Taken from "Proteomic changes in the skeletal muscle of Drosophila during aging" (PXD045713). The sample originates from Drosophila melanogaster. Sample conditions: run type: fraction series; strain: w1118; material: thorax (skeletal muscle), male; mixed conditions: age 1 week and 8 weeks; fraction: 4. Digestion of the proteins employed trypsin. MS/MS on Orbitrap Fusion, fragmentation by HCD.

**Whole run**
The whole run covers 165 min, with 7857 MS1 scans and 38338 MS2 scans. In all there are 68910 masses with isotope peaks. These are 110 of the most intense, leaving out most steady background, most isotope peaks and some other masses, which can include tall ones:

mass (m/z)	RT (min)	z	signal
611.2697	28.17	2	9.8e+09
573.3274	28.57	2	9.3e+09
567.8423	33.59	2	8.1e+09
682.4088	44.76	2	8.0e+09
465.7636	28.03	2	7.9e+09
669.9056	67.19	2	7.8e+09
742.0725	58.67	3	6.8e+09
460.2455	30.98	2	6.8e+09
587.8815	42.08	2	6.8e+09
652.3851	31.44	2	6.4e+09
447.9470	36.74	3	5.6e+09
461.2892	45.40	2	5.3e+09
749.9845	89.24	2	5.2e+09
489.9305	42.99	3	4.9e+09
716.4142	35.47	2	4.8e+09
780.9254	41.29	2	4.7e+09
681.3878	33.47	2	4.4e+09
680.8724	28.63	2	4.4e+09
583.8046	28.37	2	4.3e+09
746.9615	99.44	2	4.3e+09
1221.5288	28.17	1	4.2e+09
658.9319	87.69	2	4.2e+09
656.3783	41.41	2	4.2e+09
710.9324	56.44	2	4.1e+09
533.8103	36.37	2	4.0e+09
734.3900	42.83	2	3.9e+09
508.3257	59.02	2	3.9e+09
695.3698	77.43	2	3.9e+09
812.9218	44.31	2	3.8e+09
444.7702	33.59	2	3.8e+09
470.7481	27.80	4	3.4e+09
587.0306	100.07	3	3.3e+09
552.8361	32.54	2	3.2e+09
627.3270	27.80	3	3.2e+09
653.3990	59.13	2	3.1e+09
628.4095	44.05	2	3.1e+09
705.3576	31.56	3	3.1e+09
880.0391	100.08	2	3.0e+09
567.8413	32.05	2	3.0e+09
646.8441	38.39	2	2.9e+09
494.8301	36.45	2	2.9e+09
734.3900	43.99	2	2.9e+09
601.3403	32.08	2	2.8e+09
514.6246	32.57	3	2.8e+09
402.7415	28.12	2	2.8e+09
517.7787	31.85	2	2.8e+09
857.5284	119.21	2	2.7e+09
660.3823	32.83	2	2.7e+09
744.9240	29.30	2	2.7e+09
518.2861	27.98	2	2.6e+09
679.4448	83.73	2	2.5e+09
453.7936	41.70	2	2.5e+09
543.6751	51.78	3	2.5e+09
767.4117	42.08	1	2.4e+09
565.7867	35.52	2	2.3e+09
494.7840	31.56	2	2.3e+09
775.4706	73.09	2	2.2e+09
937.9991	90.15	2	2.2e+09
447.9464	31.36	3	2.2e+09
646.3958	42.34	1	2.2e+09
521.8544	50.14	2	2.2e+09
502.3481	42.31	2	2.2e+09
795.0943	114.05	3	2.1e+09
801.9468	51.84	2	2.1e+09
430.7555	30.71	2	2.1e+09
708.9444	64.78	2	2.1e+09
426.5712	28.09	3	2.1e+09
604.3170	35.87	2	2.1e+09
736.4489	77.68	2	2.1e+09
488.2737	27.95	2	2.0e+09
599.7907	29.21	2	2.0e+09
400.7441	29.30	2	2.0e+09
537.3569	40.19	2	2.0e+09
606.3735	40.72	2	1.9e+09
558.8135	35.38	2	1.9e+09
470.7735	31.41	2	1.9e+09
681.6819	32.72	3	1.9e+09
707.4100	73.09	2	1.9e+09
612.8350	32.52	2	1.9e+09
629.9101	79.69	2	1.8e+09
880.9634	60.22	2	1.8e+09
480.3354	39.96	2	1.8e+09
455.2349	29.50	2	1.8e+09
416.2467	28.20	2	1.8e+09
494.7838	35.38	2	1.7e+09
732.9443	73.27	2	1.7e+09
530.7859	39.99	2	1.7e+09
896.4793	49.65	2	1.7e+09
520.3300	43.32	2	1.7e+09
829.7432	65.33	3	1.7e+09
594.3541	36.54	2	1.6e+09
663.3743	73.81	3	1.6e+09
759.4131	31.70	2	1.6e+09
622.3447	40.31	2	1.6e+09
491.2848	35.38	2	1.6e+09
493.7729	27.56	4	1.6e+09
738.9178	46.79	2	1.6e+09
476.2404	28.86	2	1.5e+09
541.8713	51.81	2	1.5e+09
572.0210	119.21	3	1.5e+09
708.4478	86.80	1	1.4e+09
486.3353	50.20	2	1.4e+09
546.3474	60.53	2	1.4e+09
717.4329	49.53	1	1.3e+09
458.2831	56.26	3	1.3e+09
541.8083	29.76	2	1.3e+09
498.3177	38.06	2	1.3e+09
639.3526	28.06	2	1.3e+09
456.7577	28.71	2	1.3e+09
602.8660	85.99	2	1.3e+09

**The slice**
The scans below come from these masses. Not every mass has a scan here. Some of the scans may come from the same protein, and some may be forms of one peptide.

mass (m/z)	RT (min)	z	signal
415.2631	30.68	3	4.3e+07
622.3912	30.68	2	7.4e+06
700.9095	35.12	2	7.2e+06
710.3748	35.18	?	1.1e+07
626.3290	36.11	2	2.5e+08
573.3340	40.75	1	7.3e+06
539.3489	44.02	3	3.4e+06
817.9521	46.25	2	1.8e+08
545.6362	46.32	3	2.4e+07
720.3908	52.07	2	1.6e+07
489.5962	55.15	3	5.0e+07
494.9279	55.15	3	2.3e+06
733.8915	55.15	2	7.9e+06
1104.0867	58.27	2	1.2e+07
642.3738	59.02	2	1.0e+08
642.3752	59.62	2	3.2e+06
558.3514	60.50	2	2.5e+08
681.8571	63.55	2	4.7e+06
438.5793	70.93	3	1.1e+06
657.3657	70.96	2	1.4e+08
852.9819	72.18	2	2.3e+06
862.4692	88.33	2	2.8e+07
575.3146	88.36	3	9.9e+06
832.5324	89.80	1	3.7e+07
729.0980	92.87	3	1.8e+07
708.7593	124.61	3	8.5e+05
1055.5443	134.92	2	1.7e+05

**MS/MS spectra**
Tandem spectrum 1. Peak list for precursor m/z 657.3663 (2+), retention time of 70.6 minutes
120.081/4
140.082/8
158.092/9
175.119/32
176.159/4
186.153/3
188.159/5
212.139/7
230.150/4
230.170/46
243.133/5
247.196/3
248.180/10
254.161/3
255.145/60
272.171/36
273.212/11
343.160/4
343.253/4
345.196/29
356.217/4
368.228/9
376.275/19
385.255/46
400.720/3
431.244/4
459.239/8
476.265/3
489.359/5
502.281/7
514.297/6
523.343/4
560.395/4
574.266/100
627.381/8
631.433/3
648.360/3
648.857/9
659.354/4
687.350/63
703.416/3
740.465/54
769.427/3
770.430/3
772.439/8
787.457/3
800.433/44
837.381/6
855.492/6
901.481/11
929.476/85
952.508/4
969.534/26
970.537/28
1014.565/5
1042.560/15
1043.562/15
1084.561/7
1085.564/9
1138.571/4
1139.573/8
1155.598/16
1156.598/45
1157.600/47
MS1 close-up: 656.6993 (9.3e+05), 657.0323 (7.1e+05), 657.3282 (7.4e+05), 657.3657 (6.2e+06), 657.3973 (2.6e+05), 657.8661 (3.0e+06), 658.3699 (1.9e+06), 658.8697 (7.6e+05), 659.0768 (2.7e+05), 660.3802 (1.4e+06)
Best hit: (tmt)-DNDLLELPR
Reliability: 0.99
From: Ras suppressor protein 1 (ics, Q9V428)
Peak assignments: 574.266: b3, 929.476: b6, 687.350: b4, 255.145: y2-NH3, 740.465: y6, 230.170: cleaved tag, 385.255: y3, 800.433: b5, 272.171: y2, 175.119: y1, 345.196: b1, 970.537: y8 isotope, 969.534: y8, 1043.562: b7 isotope, 1042.560: b7, 901.481: a6, 368.228: y3-NH3, 158.092: y1-NH3, 648.857: prec-NH3++, 772.439: a5, 459.239: b2, 627.381: y5, 514.297: y4, 855.492: y7, 243.133: internal LE, 1014.565: a7, 343.160: internal NDL, 356.217: internal LLE, 431.244: a2, 659.354: a4, 952.508: y8-NH3, 648.360: prec-H2O++, 476.265: y8-H2O++, 254.161: y2-H2O

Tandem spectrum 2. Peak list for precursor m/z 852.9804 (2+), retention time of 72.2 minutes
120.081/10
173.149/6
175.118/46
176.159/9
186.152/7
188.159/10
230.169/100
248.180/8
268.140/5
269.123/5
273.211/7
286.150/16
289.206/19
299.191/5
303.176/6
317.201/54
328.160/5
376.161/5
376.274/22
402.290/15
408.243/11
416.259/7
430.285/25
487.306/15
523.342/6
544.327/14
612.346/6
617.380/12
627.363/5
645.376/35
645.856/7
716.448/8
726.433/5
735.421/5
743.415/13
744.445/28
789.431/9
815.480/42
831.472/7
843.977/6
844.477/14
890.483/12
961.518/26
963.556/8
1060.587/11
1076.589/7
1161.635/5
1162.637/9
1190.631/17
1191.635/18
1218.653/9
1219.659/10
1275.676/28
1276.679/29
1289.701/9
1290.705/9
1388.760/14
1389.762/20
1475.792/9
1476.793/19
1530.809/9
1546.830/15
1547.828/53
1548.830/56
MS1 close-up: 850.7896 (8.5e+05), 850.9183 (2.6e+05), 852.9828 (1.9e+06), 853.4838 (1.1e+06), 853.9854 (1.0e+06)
Best hit: (tmt)-SLGGTVAFGGNVIQR
Reliability: 0.99
From: aldehyde dehydrogenase (NAD(+)) (Aldh7A1, Q8SXQ1)
Peak assignments: 230.169: cleaved tag, 317.201: b1, 175.118: y1, 815.480: b7, 645.376: b5, 1276.679: y13 isotope, 744.445: b6, 1275.676: y13, 961.518: y9, 430.285: b2, 1389.762: y14 isotope, 289.206: a1, 1191.635: b11 isotope, 1190.631: b11, 286.150: y2-NH3, 402.290: a2, 487.306: b3, 1388.760: y14, 544.327: b4, 743.415: y7, 890.483: y8, 617.380: a5, 1060.587: y10, 120.081: immonium F, 1219.659: y12 isotope, 1290.705: b12 isotope, 1218.653: y12, 1162.637: a11, 1289.701: b12, 716.448: a6, 1076.589: b10, 416.259: y3, 843.977: prec-H2O++, 303.176: y2, 612.346: y5-NH3, 627.363: b5-H2O, 328.160: internal GGNV, 1161.635: y11, 726.433: b6-H2O, 376.161: internal FGGN

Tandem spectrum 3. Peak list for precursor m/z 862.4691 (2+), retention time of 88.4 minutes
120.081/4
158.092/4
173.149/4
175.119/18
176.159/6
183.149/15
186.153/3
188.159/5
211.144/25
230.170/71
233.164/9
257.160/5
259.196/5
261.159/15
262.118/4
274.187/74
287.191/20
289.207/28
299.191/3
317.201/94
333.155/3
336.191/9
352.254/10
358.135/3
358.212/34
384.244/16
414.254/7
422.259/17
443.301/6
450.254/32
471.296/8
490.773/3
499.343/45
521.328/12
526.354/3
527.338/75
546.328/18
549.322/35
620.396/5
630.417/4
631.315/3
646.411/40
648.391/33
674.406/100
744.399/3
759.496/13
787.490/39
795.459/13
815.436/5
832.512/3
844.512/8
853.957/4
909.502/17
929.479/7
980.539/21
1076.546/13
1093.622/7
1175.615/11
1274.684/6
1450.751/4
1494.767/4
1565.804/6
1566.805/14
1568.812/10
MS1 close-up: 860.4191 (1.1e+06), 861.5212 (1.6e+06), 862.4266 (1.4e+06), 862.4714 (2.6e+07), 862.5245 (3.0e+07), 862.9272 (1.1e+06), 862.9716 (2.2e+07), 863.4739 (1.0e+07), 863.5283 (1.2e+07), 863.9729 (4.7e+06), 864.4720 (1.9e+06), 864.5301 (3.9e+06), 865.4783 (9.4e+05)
Best hit: (tmt)-GYVVFNAIQNDVR
Reliability: 0.99
From: Laminin subunit alpha (LanA, Q00174)
Peak assignments: 274.187: y2, 230.170: cleaved tag, 549.322: b3, 648.391: b4, 450.254: b2, 980.539: b7, 287.191: b1, 175.119: y1, 422.259: a2, 909.502: b6, 1076.546: y9, 795.459: b5, 521.328: a3, 1175.615: y10, 1093.622: b8, 929.479: y8, 1274.684: y11, 257.160: y2-NH3, 620.396: a4, 259.196: a1, 815.436: y7, 158.092: y1-NH3, 120.081: immonium F, 1450.751: b11, 853.957: prec-NH3++, 631.315: y5, 358.135: internal QND, 333.155: internal FNA, 744.399: y6

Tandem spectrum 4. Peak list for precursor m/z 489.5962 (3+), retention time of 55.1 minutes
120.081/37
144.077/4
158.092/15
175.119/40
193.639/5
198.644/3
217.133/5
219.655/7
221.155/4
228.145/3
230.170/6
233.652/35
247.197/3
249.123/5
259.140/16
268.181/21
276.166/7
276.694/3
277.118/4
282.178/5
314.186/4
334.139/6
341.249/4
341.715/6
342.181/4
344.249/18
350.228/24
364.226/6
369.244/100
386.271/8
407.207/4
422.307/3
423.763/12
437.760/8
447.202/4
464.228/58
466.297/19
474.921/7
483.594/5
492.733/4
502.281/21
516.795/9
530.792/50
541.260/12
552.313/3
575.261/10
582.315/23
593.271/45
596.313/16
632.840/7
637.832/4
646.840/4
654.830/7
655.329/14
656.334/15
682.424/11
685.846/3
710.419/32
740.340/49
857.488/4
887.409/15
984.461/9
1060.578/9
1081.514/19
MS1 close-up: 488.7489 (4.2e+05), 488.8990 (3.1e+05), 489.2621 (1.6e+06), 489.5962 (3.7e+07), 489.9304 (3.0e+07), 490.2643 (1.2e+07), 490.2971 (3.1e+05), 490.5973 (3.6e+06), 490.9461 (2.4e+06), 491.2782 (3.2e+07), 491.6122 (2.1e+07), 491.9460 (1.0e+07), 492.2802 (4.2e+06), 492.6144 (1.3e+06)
Best hit: (tmt)-RPPFFEGMTR
Reliability: 0.99
From: Cytoplasmic aconitate hydratase (C7LA95)
Peak assignments: 464.228: y4, 530.792: b7++, 740.340: y6, 593.271: y5, 175.119: y1, 120.081: immonium F, 233.652: b2-NH3++, 710.419: b4-NH3, 502.281: b6++, 466.297: b2-NH3, 1081.514: y9, 259.140: y2-NH3, 596.313: b8++, 158.092: y1-NH3, 887.409: y7, 541.260: y9++, 575.261: y5-H2O, 1060.578: b7, 984.461: y8, 386.271: b1, 437.760: b5++, 276.166: y2, 230.170: cleaved tag, 334.139: internal FEG, 364.226: b4++, 282.178: b3-NH3++, 193.639: b1++, 483.594: prec-H2O+++, 249.123: internal FE-CO, 407.207: y3, 277.118: internal FE, 857.488: b5-NH3, 646.840: b9++, 447.202: y4-NH3, 342.181: internal PPF, 637.832: b9-H2O++, 492.733: y8++

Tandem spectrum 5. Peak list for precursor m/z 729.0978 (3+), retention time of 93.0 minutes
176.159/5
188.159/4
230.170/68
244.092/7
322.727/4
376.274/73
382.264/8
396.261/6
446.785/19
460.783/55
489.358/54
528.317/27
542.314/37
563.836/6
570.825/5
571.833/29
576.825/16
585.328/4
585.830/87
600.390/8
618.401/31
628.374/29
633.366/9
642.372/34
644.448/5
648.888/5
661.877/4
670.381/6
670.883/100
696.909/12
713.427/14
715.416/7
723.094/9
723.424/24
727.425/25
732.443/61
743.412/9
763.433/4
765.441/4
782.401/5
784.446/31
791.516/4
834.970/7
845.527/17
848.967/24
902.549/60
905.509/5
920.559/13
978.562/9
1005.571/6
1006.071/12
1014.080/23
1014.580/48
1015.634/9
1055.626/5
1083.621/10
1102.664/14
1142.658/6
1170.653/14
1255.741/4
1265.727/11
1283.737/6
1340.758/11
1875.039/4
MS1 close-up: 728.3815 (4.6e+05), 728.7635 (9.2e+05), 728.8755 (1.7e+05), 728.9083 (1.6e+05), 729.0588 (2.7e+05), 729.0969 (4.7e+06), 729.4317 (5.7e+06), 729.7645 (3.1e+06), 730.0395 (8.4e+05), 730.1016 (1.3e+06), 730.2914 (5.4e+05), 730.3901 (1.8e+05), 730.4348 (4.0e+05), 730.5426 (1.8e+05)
Best hit: (tmt)-GK(tmt)FEYSLGLNELK(tmt)
Reliability: 0.99
From: MIP17260p (Prip, D3DMU9)
Peak assignments: 670.883: b8++, 585.830: b6++, 376.274: y1, 230.170: cleaved tag, 732.443: y4, 902.549: y6, 460.783: b4++, 489.358: y2, 542.314: b5++, 642.372: b7++, 784.446: b10++, 618.401: y3, 727.425: b9++, 848.967: b11++, 723.424: prec-NH3+++, 845.527: y5, 576.825: b6-H2O++, 1170.653: b6, 1102.664: y8, 920.559: b4, 1340.758: b8, 1265.727: y9, 1083.621: b5, 1015.634: y7, 723.094: prec-H2O+++, 633.366: y9++, 600.390: y3-H2O, 715.416: y4-NH3, 244.092: internal NE, 1142.658: a6, 1283.737: b7, 396.261: b3++, 644.448: b2, 1055.626: a5, 905.509: b12++, 1255.741: a7, 791.516: b3, 322.727: b2++, 661.877: b8-H2O++

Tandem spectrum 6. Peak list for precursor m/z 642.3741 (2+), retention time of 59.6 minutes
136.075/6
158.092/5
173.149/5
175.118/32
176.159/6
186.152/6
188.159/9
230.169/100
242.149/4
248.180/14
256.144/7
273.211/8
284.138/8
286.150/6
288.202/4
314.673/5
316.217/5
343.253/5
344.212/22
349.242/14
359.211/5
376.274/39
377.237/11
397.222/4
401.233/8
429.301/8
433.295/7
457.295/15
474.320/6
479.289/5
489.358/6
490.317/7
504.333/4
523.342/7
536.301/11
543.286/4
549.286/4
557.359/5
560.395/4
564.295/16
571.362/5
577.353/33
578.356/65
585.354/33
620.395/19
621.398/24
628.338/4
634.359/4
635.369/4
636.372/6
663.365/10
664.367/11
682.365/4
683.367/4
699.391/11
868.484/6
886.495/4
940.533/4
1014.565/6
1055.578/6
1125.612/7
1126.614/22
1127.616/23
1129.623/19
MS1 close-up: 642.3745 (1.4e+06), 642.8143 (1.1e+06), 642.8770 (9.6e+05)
Best hit: (tmt)-NIQPWLQR
Reliability: 0.98
From: Succinate dehydrogenase [ubiquinone] iron-sulfur subunit, mitochondrial (SdhB, P21914)
Peak assignments: 230.169: cleaved tag, 585.354: b3, 175.118: y1, 344.212: b1, 457.295: b2, 699.391: y5, 429.301: a2, 286.150: y2-NH3, 868.484: b5, 557.359: a3, 158.092: y1-NH3, 316.217: a1, 682.365: y5-NH3, 940.533: y7

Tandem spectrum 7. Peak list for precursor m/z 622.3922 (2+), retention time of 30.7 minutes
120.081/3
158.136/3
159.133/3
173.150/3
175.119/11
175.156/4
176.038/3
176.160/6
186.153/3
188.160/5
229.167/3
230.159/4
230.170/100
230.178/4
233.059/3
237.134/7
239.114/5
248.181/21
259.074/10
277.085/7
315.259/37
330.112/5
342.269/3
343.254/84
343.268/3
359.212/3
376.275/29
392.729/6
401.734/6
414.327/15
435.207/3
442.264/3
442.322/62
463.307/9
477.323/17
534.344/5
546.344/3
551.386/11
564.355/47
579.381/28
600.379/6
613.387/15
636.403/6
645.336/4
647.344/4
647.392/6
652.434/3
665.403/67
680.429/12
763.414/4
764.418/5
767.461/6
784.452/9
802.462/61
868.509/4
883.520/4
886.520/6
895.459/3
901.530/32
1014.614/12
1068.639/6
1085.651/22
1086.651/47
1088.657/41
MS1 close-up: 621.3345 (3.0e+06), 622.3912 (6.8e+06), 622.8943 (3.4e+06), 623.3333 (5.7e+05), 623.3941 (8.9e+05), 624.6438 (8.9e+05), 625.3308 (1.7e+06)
Best hit: (tmt)-LVHTSTK(tmt)
Reliability: 0.99
From: Multifunctional fusion protein (P5CDh1, Q8T3P0)
Peak assignments: 230.170: cleaved tag, 343.254: b1, 665.403: y4, 442.322: b2, 802.462: y5, 564.355: y3, 315.259: a1, 901.530: y6, 376.275: y1, 579.381: b3, 477.323: y2, 613.387: prec-H2O++, 414.327: a2, 680.429: b4, 551.386: a3, 784.452: y5-H2O, 237.134: internal VH, 392.729: y5-H2O++, 767.461: b5, 401.734: y5++, 647.392: y4-H2O, 239.114: internal HT, 868.509: b6, 883.520: y6-H2O, 652.434: a4, 442.264: y6-H2O++, 546.344: y3-H2O

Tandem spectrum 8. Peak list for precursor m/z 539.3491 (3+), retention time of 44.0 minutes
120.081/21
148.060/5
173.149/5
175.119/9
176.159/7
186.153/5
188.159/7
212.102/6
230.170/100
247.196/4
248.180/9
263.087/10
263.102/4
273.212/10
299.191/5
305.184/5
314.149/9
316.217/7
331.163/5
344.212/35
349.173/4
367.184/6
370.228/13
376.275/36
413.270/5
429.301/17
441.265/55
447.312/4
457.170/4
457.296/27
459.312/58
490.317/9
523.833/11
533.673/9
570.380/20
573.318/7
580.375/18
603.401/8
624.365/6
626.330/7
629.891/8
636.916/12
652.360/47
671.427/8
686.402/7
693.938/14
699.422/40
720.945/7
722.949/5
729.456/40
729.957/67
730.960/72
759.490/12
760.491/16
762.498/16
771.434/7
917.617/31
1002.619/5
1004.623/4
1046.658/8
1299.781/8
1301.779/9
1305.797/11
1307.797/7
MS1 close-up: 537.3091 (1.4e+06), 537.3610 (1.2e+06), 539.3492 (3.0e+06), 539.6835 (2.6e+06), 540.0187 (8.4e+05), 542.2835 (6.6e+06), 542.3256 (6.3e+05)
Best hit: (tmt)-NILEPSK(tmt)K(tmt)
Reliability: 0.99
From: Intermembrane lipid transfer protein Vps13D (Vps13D, Q9VU08)
Peak assignments: 230.170: cleaved tag, 459.312: y4++, 699.422: b4, 376.275: y1, 344.212: b1, 917.617: y4, 457.296: b2, 570.380: b3, 580.375: y6++, 429.301: a2, 636.916: y7++, 523.833: y5++, 533.673: prec-NH3+++, 1046.658: y5, 671.427: a4, 316.217: a1

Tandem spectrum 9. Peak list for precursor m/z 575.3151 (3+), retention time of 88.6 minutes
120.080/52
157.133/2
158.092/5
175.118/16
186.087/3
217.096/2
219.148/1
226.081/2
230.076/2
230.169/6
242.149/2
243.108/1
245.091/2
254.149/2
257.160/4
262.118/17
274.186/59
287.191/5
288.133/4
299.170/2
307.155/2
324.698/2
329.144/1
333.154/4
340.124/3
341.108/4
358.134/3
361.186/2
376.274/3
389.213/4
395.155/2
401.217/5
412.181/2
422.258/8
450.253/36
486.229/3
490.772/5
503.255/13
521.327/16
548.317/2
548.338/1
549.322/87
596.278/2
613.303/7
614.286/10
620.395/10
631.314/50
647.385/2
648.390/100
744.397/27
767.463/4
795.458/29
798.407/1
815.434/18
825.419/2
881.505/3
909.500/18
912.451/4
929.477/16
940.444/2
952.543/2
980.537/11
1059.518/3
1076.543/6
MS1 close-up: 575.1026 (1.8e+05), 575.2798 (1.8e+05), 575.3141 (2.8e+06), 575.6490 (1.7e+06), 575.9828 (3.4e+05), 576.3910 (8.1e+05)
Same neutral mass as scan 3, in a different charge state and at about the same time. Shared peaks include scan 3's b7, y1, y2, y5, y6, y7, y8 and y9.
Best hit: (tmt)-GYVVFNAIQNDVR
Reliability: 0.99
From: Laminin subunit alpha (LanA, Q00174)
Peak assignments: 648.390: b4, 549.322: b3, 274.186: y2, 120.080: immonium F, 631.314: y5, 450.253: b2, 795.458: b5, 744.397: y6, 909.500: b6, 815.434: y7, 262.118: internal FN, 929.477: y8, 521.327: a3, 175.118: y1, 503.255: y4, 980.537: b7, 614.286: y5-NH3, 620.395: a4, 422.258: a2, 613.303: y5-H2O, 230.169: cleaved tag, 1076.543: y9, 158.092: y1-NH3, 287.191: b1, 767.463: a5, 389.213: y3, 257.160: y2-NH3, 333.154: internal FNA, 912.451: y8-NH3, 1059.518: y9-NH3, 486.229: y4-NH3, 186.087: internal NA, 358.134: internal QND, 881.505: a6, 952.543: a7, 242.149: internal IQ, 361.186: internal VFN, 230.076: internal ND, 299.170: internal NAI, 307.155: y5-H2O++, 329.144: internal NDV, 243.108: internal QN, 798.407: y7-NH3

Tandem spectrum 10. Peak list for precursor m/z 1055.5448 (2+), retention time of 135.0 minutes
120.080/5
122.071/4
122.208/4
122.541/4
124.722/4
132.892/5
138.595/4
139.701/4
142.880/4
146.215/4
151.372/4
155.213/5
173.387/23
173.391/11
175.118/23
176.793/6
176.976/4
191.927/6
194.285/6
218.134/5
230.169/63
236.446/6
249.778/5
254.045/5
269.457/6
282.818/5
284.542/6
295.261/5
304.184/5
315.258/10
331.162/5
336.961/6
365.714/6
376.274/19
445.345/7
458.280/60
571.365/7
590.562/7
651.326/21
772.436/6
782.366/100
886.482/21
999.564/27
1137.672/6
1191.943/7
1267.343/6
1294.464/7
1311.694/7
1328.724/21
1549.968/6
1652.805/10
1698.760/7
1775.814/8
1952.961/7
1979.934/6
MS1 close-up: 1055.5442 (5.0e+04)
Best hit: (tmt)-LDLSNNLITDMPTFMR
Reliability: 0.95
From: RE09008p (tartan/capricious-like, Q7JWP9)
Peak assignments: 782.366: y6, 230.169: cleaved tag, 458.280: b2, 999.564: b7, 175.118: y1, 651.326: y5, 886.482: b6, 1328.724: b10, 315.258: a1, 1652.805: y14, 571.365: b3, 1311.694: b10-NH3, 772.436: b5, 120.080: immonium F

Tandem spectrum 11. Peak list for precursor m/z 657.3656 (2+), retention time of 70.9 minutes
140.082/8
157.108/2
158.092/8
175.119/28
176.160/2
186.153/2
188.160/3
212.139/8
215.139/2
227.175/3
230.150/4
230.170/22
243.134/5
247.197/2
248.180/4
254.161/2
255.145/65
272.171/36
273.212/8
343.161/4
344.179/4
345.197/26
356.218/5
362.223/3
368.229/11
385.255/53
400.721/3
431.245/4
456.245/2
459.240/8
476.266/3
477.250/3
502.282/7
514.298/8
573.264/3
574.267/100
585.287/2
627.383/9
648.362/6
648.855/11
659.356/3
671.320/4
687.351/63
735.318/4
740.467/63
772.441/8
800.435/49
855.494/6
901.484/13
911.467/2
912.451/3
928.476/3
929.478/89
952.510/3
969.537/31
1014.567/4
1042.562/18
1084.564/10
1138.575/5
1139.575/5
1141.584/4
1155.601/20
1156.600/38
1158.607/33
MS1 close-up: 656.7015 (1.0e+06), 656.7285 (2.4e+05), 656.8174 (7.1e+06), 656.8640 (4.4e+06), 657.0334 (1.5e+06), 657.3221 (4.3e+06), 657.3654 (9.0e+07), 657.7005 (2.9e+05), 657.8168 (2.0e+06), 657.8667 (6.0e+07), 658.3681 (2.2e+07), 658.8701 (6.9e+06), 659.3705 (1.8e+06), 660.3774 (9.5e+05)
The same precursor as scan 1 and at about the same time. The peaks in common include that scan's y1, y2, y3, y4, y5, y6, y7 and y8.
Best hit: (tmt)-DNDLLELPR
Reliability: 0.99
From: Ras suppressor protein 1 (ics, Q9V428)
Peak assignments: 574.267: b3, 929.478: b6, 255.145: y2-NH3, 687.351: b4, 740.467: y6, 385.255: y3, 800.435: b5, 272.171: y2, 969.537: y8, 175.119: y1, 345.197: b1, 230.170: cleaved tag, 1042.562: b7, 901.484: a6, 368.229: y3-NH3, 648.855: prec-NH3++, 627.383: y5, 459.240: b2, 772.441: a5, 158.092: y1-NH3, 514.298: y4, 855.494: y7, 648.362: prec-H2O++, 243.134: internal LE, 356.218: internal LLE, 343.161: internal NDL, 1014.567: a7, 431.245: a2, 952.510: y8-NH3, 659.356: a4, 476.266: y8-H2O++, 362.223: y6-NH3++, 227.175: internal LL, 912.451: b6-NH3, 254.161: y2-H2O, 215.139: internal LE-CO, 456.245: internal NDLL, 911.467: b6-H2O, 157.108: y1-H2O

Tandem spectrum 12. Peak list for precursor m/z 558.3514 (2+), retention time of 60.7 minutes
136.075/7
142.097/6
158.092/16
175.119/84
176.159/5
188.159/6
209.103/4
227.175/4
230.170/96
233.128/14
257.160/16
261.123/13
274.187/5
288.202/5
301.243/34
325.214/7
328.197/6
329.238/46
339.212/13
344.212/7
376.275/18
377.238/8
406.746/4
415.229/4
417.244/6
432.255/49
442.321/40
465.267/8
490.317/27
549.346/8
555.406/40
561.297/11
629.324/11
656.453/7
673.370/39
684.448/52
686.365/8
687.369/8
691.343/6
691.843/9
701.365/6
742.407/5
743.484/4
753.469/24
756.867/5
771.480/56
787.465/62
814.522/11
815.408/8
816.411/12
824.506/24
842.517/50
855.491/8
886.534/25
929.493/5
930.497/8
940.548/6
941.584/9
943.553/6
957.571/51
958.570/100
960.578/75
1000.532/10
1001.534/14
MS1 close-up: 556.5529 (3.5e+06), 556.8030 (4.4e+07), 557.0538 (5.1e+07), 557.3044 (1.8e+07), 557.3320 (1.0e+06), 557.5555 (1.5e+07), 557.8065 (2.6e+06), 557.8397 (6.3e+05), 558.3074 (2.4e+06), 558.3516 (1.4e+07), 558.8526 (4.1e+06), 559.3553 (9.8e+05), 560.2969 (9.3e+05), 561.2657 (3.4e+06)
Best hit: (tmt)-VLLESAVR
Reliability: 0.99
From: Cytoplasmic aconitate hydratase (C7LA95)
Peak assignments: 230.170: cleaved tag, 175.119: y1, 787.465: y7, 771.480: b5, 684.448: b4, 842.517: b6, 432.255: y4, 329.238: b1, 442.321: b2, 555.406: b3, 301.243: a1, 753.469: b5-H2O, 824.506: b6-H2O, 257.160: y2-NH3, 158.092: y1-NH3, 561.297: y5, 814.522: a6, 941.584: b7, 549.346: prec-H2O++, 656.453: a4, 328.197: y3-NH3, 274.187: y2, 415.229: y4-NH3, 227.175: internal LL, 743.484: a5

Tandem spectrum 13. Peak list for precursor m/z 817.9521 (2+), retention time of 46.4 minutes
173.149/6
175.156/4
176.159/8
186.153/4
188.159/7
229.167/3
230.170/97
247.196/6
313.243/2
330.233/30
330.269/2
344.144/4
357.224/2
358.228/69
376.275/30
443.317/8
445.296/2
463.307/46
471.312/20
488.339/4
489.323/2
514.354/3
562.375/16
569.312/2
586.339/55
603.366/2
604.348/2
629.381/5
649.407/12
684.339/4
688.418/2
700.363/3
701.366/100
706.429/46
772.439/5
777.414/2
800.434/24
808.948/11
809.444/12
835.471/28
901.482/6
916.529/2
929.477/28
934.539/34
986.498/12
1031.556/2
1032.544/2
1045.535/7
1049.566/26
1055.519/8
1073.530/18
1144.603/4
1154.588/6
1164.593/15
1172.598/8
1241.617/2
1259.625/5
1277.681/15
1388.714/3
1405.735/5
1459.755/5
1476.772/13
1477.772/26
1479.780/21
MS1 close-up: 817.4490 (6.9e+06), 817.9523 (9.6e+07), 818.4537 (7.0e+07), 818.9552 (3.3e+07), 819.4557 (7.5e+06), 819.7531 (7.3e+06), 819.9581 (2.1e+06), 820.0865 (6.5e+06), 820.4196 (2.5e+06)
Best hit: (tmt)-QLDDVEGSVSK(tmt)
Reliability: 0.99
From: Laminin subunit alpha (LanA, Q00174)
Peak assignments: 701.366: b4, 230.170: cleaved tag, 358.228: b1, 586.339: b3, 463.307: y2, 706.429: y5, 934.539: y7, 376.275: y1, 330.233: a1, 835.471: y6, 929.477: b6, 1049.566: y8, 800.434: b5, 471.312: b2, 1073.530: b8, 562.375: y3, 1164.593: y9, 1277.681: y10, 809.444: prec-NH3++, 649.407: y4, 986.498: b7, 808.948: prec-H2O++, 1055.519: b8-H2O, 1172.598: b9, 443.317: a2, 1045.535: a8, 1154.588: b9-H2O, 901.482: a6, 772.439: a5, 1259.625: b10, 344.144: internal LDD, 1144.603: a9, 684.339: b4-NH3, 1031.556: y8-H2O, 445.296: y2-H2O, 569.312: b3-NH3, 688.418: y5-H2O, 1241.617: b10-H2O, 1032.544: y8-NH3, 916.529: y7-H2O

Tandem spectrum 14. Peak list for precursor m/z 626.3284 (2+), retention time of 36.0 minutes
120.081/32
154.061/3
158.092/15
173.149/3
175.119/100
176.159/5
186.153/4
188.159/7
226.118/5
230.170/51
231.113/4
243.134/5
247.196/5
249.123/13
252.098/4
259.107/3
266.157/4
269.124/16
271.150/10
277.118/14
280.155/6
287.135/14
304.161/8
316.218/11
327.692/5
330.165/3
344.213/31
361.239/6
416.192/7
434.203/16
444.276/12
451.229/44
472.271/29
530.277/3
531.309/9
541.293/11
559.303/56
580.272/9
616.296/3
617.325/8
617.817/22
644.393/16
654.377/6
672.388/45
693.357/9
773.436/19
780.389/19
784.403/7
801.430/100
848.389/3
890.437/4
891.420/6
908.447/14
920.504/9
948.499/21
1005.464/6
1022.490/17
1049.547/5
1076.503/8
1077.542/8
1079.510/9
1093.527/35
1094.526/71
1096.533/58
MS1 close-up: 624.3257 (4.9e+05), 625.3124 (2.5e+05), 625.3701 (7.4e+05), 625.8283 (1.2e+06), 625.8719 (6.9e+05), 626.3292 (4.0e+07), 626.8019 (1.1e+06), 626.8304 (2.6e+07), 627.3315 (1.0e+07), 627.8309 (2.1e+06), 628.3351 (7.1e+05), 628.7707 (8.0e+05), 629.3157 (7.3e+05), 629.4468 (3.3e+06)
Best hit: (tmt)-NQSLEFER
Reliability: 0.99
From: Cytoplasmic aconitate hydratase (C7LA95)
Peak assignments: 801.430: b5, 175.119: y1, 559.303: b3, 230.170: cleaved tag, 672.388: b4, 451.229: y3, 120.081: immonium F, 344.213: b1, 472.271: b2, 617.817: prec-NH3++, 948.499: b6, 773.436: a5, 780.389: y6, 434.203: y3-NH3, 644.393: a4, 158.092: y1-NH3, 277.118: internal EF, 908.447: y7, 287.135: y2-NH3, 249.123: internal EF-CO, 444.276: a2, 316.218: a1, 541.293: b3-H2O, 531.309: a3, 580.272: y4, 693.357: y5, 920.504: a6, 617.325: prec-H2O++, 1077.542: b7, 304.161: y2, 784.403: b5-NH3, 654.377: b4-H2O, 891.420: y7-NH3, 243.134: internal LE, 1049.547: a7, 890.437: y7-H2O, 330.165: internal SLE, 259.107: internal EF-H2O

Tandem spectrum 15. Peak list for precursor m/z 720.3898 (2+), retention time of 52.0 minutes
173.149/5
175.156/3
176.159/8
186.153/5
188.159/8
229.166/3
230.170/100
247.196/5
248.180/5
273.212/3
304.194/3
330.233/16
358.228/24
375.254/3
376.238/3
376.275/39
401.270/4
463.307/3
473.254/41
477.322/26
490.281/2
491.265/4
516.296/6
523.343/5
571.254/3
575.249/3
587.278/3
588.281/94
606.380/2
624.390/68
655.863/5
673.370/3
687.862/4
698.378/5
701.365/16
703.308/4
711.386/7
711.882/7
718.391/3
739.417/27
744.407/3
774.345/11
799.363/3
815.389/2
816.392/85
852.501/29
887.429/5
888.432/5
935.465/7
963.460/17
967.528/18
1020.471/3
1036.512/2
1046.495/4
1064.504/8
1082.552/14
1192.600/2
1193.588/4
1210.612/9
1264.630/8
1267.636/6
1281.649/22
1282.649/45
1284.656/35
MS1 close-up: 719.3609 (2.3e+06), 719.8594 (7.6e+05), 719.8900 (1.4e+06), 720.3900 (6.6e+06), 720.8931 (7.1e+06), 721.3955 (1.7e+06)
Best hit: (tmt)-QDDIDFTK(tmt)
Reliability: 0.99
From: LP18708p (nocte, Q9W2U7)
Peak assignments: 230.170: cleaved tag, 588.281: b3, 816.392: b5, 624.390: y3, 473.254: b2, 376.275: y1, 852.501: y5, 739.417: y4, 477.322: y2, 358.228: b1, 967.528: y6, 963.460: b6, 330.233: a1, 701.365: b4, 1082.552: y7, 1064.504: b7, 711.882: prec-NH3++, 711.386: prec-H2O++, 935.465: a6, 1046.495: b7-H2O, 673.370: a4, 799.363: b5-NH3, 571.254: b3-NH3, 1036.512: a7, 606.380: y3-H2O

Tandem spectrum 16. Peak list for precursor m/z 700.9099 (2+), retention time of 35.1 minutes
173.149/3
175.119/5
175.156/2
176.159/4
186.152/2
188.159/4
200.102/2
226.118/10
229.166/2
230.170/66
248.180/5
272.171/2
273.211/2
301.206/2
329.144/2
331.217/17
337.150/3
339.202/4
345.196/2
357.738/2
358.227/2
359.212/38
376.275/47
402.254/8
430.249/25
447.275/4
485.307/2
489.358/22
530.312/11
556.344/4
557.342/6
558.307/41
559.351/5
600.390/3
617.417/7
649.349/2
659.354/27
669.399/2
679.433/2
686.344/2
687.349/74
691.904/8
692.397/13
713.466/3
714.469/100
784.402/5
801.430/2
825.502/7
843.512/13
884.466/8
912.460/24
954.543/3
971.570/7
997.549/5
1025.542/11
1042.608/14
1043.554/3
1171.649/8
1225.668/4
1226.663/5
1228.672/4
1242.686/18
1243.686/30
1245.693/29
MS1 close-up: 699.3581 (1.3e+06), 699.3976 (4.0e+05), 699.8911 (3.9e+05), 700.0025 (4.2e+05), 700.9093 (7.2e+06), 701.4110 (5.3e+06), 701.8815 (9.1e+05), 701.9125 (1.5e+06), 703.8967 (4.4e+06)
Best hit: (tmt)-EAQEPQIK(tmt)
Reliability: 0.99
From: Succinate dehydrogenase [ubiquinone] iron-sulfur subunit, mitochondrial (SdhB, P21914)
Peak assignments: 714.469: y4, 687.349: b4, 230.170: cleaved tag, 376.275: y1, 558.307: b3, 359.212: b1, 659.354: a4, 430.249: b2, 912.460: b6, 489.358: y2, 331.217: a1, 1042.608: y7, 843.512: y5, 692.397: prec-NH3++, 1025.542: b7, 530.312: a3, 226.118: internal PQ, 402.254: a2, 691.904: prec-H2O++, 884.466: a6, 617.417: y3, 971.570: y6, 825.502: y5-H2O, 784.402: b5, 997.549: a7, 339.202: internal PQI, 954.543: y6-NH3, 600.390: y3-NH3, 329.144: internal AQE, 200.102: internal AQ, 357.738: y4++

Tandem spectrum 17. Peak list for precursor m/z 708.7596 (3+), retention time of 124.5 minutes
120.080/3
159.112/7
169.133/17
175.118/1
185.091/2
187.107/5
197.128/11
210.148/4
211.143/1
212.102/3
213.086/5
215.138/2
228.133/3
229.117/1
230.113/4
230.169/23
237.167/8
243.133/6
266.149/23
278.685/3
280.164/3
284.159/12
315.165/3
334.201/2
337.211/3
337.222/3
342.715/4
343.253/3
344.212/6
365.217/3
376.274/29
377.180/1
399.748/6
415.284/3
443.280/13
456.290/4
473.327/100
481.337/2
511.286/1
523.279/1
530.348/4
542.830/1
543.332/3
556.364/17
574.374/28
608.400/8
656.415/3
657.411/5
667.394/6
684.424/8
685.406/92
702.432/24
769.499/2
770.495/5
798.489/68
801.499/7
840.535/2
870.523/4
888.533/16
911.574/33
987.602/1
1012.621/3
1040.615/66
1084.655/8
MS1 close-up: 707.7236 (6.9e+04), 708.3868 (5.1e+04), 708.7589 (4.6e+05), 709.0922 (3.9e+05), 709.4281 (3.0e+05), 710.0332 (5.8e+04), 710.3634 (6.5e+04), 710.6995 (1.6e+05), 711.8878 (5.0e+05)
Best hit: (tmt)-NVLEILEPVSVQTPK(tmt)
Reliability: 0.99
From: Laminin subunit alpha (LanA, Q00174)
Peak assignments: 473.327: y2, 685.406: b4, 798.489: b5, 1040.615: b7, 911.574: b6, 376.274: y1, 574.374: y3, 702.432: y4, 230.169: cleaved tag, 266.149: internal PVS-H2O, 169.133: internal PV-CO, 556.364: b3, 888.533: y6, 443.280: b2, 284.159: internal PVS, 197.128: internal PV, 237.167: y2++, 1084.655: y8, 684.424: y4-H2O, 801.499: y5, 159.112: internal VS-CO, 344.212: b1, 667.394: b4-H2O, 243.133: internal LE, 770.495: a5, 657.411: a4, 187.107: internal VS, 230.113: internal QT, 342.715: y4-H2O++, 870.523: y6-H2O, 1012.621: a7, 212.102: internal QT-H2O, 415.284: a2, 278.685: y3-H2O++, 315.165: internal SVQ, 228.133: internal VQ, 215.138: internal LE-CO, 987.602: y7, 511.286: internal PVSVQ, 542.830: y8++

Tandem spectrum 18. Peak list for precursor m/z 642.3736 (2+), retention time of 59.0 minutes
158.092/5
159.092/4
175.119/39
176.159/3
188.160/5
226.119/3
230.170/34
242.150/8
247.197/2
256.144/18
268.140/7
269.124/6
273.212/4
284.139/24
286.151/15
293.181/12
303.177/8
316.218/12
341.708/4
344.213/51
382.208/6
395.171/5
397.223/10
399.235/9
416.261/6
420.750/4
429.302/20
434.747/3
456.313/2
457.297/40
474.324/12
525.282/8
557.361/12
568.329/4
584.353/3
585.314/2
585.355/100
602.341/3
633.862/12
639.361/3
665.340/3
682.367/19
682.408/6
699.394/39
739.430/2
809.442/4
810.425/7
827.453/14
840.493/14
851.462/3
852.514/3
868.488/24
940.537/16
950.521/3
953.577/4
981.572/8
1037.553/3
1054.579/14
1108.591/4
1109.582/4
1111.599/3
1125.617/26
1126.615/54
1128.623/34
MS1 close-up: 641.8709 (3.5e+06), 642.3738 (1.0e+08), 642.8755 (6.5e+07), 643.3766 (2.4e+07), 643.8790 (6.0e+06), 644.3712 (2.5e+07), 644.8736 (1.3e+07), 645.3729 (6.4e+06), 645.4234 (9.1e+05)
The same precursor as scan 6. Shared peaks include that scan's b1, b2, b3, b5, y1, y5 and y7.
Best hit: (tmt)-NIQPWLQR
Reliability: 0.99
From: Succinate dehydrogenase [ubiquinone] iron-sulfur subunit, mitochondrial (SdhB, P21914)
Peak assignments: 585.355: b3, 344.213: b1, 457.297: b2, 699.394: y5, 175.119: y1, 230.170: cleaved tag, 868.488: b5, 284.139: internal PW, 429.302: a2, 682.367: y5-NH3, 256.144: internal PW-CO, 940.537: y7, 286.151: y2-NH3, 827.453: y6, 840.493: a5, 633.862: prec-NH3++, 316.218: a1, 557.361: a3, 397.223: internal PWL, 399.235: y3-NH3, 242.150: internal IQ, 981.572: b6, 303.177: y2, 525.282: internal IQPW, 810.425: y6-NH3, 416.261: y3, 682.408: b4, 158.092: y1-NH3, 568.329: b3-NH3, 159.092: immonium W, 953.577: a6, 602.341: y4, 851.462: b5-NH3, 226.119: internal QP, 585.314: y4-NH3

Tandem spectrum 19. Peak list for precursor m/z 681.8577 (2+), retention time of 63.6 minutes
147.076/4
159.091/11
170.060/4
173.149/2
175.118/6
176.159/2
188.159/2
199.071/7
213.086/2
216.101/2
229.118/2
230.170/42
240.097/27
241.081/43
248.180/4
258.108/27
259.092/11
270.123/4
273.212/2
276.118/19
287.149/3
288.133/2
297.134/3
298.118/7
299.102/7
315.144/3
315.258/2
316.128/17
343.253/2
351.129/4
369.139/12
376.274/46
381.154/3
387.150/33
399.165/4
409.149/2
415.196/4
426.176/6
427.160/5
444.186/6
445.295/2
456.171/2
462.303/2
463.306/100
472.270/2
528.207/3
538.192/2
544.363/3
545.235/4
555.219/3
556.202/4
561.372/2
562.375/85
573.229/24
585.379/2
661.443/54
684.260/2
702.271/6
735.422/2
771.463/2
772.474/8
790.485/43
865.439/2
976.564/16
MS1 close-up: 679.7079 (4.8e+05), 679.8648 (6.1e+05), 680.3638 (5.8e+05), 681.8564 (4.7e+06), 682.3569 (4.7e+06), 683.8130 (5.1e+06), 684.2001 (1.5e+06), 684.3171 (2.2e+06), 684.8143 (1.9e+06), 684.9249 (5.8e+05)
Best hit: (ac)-SEQWEVVSK(tmt)
Reliability: 0.99
From: AT01533p (Tmem214, Q9VKM7)
Peak assignments: 463.306: y2, 562.375: y3, 661.443: y4, 376.274: y1, 790.485: y5, 241.081: b2-H2O, 230.170: cleaved tag, 387.150: b3, 258.108: internal EQ, 240.097: internal EQ-H2O, 573.229: b4, 316.128: internal WE, 976.564: y6, 369.139: b3-H2O, 159.091: immonium W, 259.092: b2, 772.474: y5-H2O, 298.118: internal WE-H2O, 444.186: internal EQW, 426.176: internal EQW-H2O, 702.271: b5, 545.235: a4, 556.202: b4-NH3, 415.196: internal WEV, 315.144: internal QW, 287.149: internal QW-CO, 555.219: b4-H2O, 544.363: y3-H2O, 288.133: internal WE-CO, 229.118: internal EV, 684.260: b5-H2O, 445.295: y2-H2O

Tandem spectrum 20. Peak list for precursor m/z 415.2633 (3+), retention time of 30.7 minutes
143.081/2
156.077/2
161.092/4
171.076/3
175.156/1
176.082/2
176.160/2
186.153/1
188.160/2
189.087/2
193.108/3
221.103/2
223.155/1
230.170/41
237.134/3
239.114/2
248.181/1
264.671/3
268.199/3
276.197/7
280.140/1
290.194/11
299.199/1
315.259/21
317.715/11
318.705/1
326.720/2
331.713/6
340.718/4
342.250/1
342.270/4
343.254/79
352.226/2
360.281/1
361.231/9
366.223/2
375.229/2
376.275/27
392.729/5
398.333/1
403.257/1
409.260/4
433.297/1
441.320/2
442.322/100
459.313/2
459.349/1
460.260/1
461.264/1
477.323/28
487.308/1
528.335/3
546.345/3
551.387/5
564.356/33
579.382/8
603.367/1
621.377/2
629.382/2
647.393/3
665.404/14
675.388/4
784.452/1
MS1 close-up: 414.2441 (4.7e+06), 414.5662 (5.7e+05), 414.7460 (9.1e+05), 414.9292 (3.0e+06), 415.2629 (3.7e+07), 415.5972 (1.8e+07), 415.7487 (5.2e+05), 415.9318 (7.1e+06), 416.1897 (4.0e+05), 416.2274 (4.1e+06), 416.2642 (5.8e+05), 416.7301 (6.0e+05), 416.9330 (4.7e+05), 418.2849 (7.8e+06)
Same neutral mass as scan 7, at another charge and at about the same time. Recurring here: that scan's b1, b2, b3, y1, y2, y3 and y4.
Best hit: (tmt)-LVHTSTK(tmt)
Reliability: 0.99
From: Multifunctional fusion protein (P5CDh1, Q8T3P0)
Peak assignments: 442.322: b2, 343.254: b1, 230.170: cleaved tag, 564.356: y3, 477.323: y2, 376.275: y1, 315.259: a1, 665.404: y4, 290.194: b3++, 579.382: b3, 331.713: b4-H2O++, 551.387: a3, 392.729: y5-H2O++, 340.718: b4++, 409.260: prec-H2O+++, 161.092: internal TS-CO, 171.076: internal TS-H2O, 647.393: y4-H2O, 237.134: internal VH, 546.345: y3-H2O, 459.313: y2-H2O, 375.229: b5-H2O++, 239.114: internal HT, 189.087: internal TS, 221.103: internal HT-H2O, 784.452: y5-H2O

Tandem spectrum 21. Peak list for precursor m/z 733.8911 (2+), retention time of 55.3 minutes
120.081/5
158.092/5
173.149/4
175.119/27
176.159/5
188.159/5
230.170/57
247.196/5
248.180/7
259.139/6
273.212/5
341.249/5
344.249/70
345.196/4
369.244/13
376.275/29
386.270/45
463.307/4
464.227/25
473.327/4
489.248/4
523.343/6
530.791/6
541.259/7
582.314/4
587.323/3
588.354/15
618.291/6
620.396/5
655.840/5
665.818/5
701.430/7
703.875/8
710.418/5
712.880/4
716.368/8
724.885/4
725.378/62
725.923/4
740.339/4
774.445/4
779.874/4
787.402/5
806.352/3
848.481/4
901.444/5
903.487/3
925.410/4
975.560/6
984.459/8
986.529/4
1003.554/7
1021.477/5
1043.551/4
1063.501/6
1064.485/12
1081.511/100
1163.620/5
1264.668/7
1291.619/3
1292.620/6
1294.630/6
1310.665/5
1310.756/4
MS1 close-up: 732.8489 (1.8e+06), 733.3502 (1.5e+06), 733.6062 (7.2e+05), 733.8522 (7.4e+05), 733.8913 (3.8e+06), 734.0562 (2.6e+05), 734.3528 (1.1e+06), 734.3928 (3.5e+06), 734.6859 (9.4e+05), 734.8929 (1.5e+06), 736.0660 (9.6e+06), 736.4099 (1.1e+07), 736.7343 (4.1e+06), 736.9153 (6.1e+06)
Same neutral mass as scan 4, at another charge and at about the same time. The peaks in common include scan 4's b1, b7++, y1, y4, y6, y8, y9 and y9++.
Best hit: (tmt)-RPPFFEGMTR
Reliability: 0.99
From: Cytoplasmic aconitate hydratase (C7LA95)
Peak assignments: 1081.511: y9, 725.378: prec-NH3++, 230.170: cleaved tag, 386.270: b1, 175.119: y1, 464.227: y4, 1064.485: y9-NH3, 984.459: y8, 1003.554: b6, 541.259: y9++, 1063.501: y9-H2O, 975.560: a6, 259.139: y2-NH3, 530.791: b7++, 618.291: internal PPFFE, 710.418: b4-NH3, 120.081: immonium F, 158.092: y1-NH3, 724.885: prec-H2O++, 1043.551: b7-NH3, 489.248: internal PPFF, 986.529: b6-NH3, 740.339: y6

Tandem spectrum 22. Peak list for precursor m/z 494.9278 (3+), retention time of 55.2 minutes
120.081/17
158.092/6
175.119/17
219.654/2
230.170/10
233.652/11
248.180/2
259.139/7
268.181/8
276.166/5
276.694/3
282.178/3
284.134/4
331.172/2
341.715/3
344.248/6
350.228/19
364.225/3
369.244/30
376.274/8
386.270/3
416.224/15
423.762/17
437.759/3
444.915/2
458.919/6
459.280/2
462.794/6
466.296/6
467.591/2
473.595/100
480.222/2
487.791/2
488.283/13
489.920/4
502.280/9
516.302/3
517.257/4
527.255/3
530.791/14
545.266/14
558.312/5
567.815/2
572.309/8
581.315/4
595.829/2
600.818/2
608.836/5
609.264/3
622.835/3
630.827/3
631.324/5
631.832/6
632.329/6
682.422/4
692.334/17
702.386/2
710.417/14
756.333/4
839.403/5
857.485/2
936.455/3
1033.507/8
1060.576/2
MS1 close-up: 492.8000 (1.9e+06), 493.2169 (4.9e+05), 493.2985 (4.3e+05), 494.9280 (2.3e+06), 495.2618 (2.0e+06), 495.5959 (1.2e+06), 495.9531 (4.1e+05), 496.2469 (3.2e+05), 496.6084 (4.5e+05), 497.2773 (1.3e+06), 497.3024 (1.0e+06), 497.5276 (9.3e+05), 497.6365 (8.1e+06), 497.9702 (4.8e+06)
Against scan 21, this peptide measures about 15.99 Da heavier. The peaks in common include that scan's b1, b7++ and y1. Shifted by that mass: that scan's y4 to 480.222, y6 to 756.333.
Best hit: (tmt)-RPPFFEGM(ox)TR
Reliability: 0.99
From: Cytoplasmic aconitate hydratase (C7LA95)
Peak assignments: 473.595: prec-CH4SO+++, 692.334: y6-CH4SO, 175.119: y1, 120.081: immonium F, 416.224: y4-CH4SO, 545.266: y5-CH4SO, 710.417: b4-NH3, 530.791: b7++, 233.652: b2-NH3++, 230.170: cleaved tag, 502.280: b6++, 1033.507: y9-CH4SO, 259.139: y2-NH3, 466.296: b2-NH3, 158.092: y1-NH3, 276.166: y2, 839.403: y7-CH4SO, 756.333: y6, 437.759: b5++, 609.264: y5, 936.455: y8-CH4SO, 386.270: b1, 282.178: b3-NH3++, 364.225: b4++, 1060.576: b7, 480.222: y4, 857.485: b5-NH3

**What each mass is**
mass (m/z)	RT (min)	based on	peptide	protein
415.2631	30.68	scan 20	(tmt)-LVHTSTK(tmt)	P5CDh1
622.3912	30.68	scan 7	(tmt)-LVHTSTK(tmt)	P5CDh1
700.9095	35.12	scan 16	(tmt)-EAQEPQIK(tmt)	SdhB
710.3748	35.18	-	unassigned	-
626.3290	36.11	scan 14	(tmt)-NQSLEFER	Cytoplasmic aconitate hydratase (C7LA95)
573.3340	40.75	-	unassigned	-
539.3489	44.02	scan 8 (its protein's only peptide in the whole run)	(tmt)-NILEPSK(tmt)K(tmt)	Vps13D (rests on one peptide)
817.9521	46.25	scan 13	(tmt)-QLDDVEGSVSK(tmt)	LanA
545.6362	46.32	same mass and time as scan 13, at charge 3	(tmt)-QLDDVEGSVSK(tmt)	LanA
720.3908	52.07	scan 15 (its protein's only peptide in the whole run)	(tmt)-QDDIDFTK(tmt)	nocte (rests on one peptide)
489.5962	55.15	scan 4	(tmt)-RPPFFEGMTR	Cytoplasmic aconitate hydratase (C7LA95)
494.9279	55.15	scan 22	(tmt)-RPPFFEGM(ox)TR	Cytoplasmic aconitate hydratase (C7LA95)
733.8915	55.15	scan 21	(tmt)-RPPFFEGMTR	Cytoplasmic aconitate hydratase (C7LA95)
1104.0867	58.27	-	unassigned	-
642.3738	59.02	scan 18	(tmt)-NIQPWLQR	SdhB
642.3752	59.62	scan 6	(tmt)-NIQPWLQR	SdhB
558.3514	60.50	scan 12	(tmt)-VLLESAVR	Cytoplasmic aconitate hydratase (C7LA95)
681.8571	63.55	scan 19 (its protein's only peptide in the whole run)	(ac)-SEQWEVVSK(tmt)	Tmem214 (rests on one peptide)
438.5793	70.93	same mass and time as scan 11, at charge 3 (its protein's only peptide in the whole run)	(tmt)-DNDLLELPR	ics (rests on one peptide)
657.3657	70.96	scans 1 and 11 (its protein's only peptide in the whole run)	(tmt)-DNDLLELPR	ics (rests on one peptide)
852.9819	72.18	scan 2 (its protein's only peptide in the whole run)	(tmt)-SLGGTVAFGGNVIQR	Aldh7A1 (rests on one peptide)
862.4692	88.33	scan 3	(tmt)-GYVVFNAIQNDVR	LanA
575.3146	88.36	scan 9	(tmt)-GYVVFNAIQNDVR	LanA
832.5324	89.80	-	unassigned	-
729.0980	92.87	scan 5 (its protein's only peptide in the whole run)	(tmt)-GK(tmt)FEYSLGLNELK(tmt)	Prip (rests on one peptide)
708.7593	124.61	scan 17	(tmt)-NVLEILEPVSVQTPK(tmt)	LanA
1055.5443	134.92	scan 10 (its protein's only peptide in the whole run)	(tmt)-LDLSNNLITDMPTFMR	tartan/capricious-like (rests on one peptide)

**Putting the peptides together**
- Scans 3, 9, 13 and 17: 3 peptides of Laminin subunit alpha (LanA, Q00174). These scans cover residues 861-873, 2579-2593 and 2618-2628 of its 3712 residues.
- Scans 4, 12, 14, 21 and 22: 3 peptides of Cytoplasmic aconitate hydratase (C7LA95). These scans cover residues 75-82, 179-186 and 688-697 of its 932 residues.
- Scans 6, 16 and 18: 2 peptides of Succinate dehydrogenase [ubiquinone] iron-sulfur subunit, mitochondrial (SdhB, P21914). These scans cover residues 40-47 and 159-166 of its 297 residues.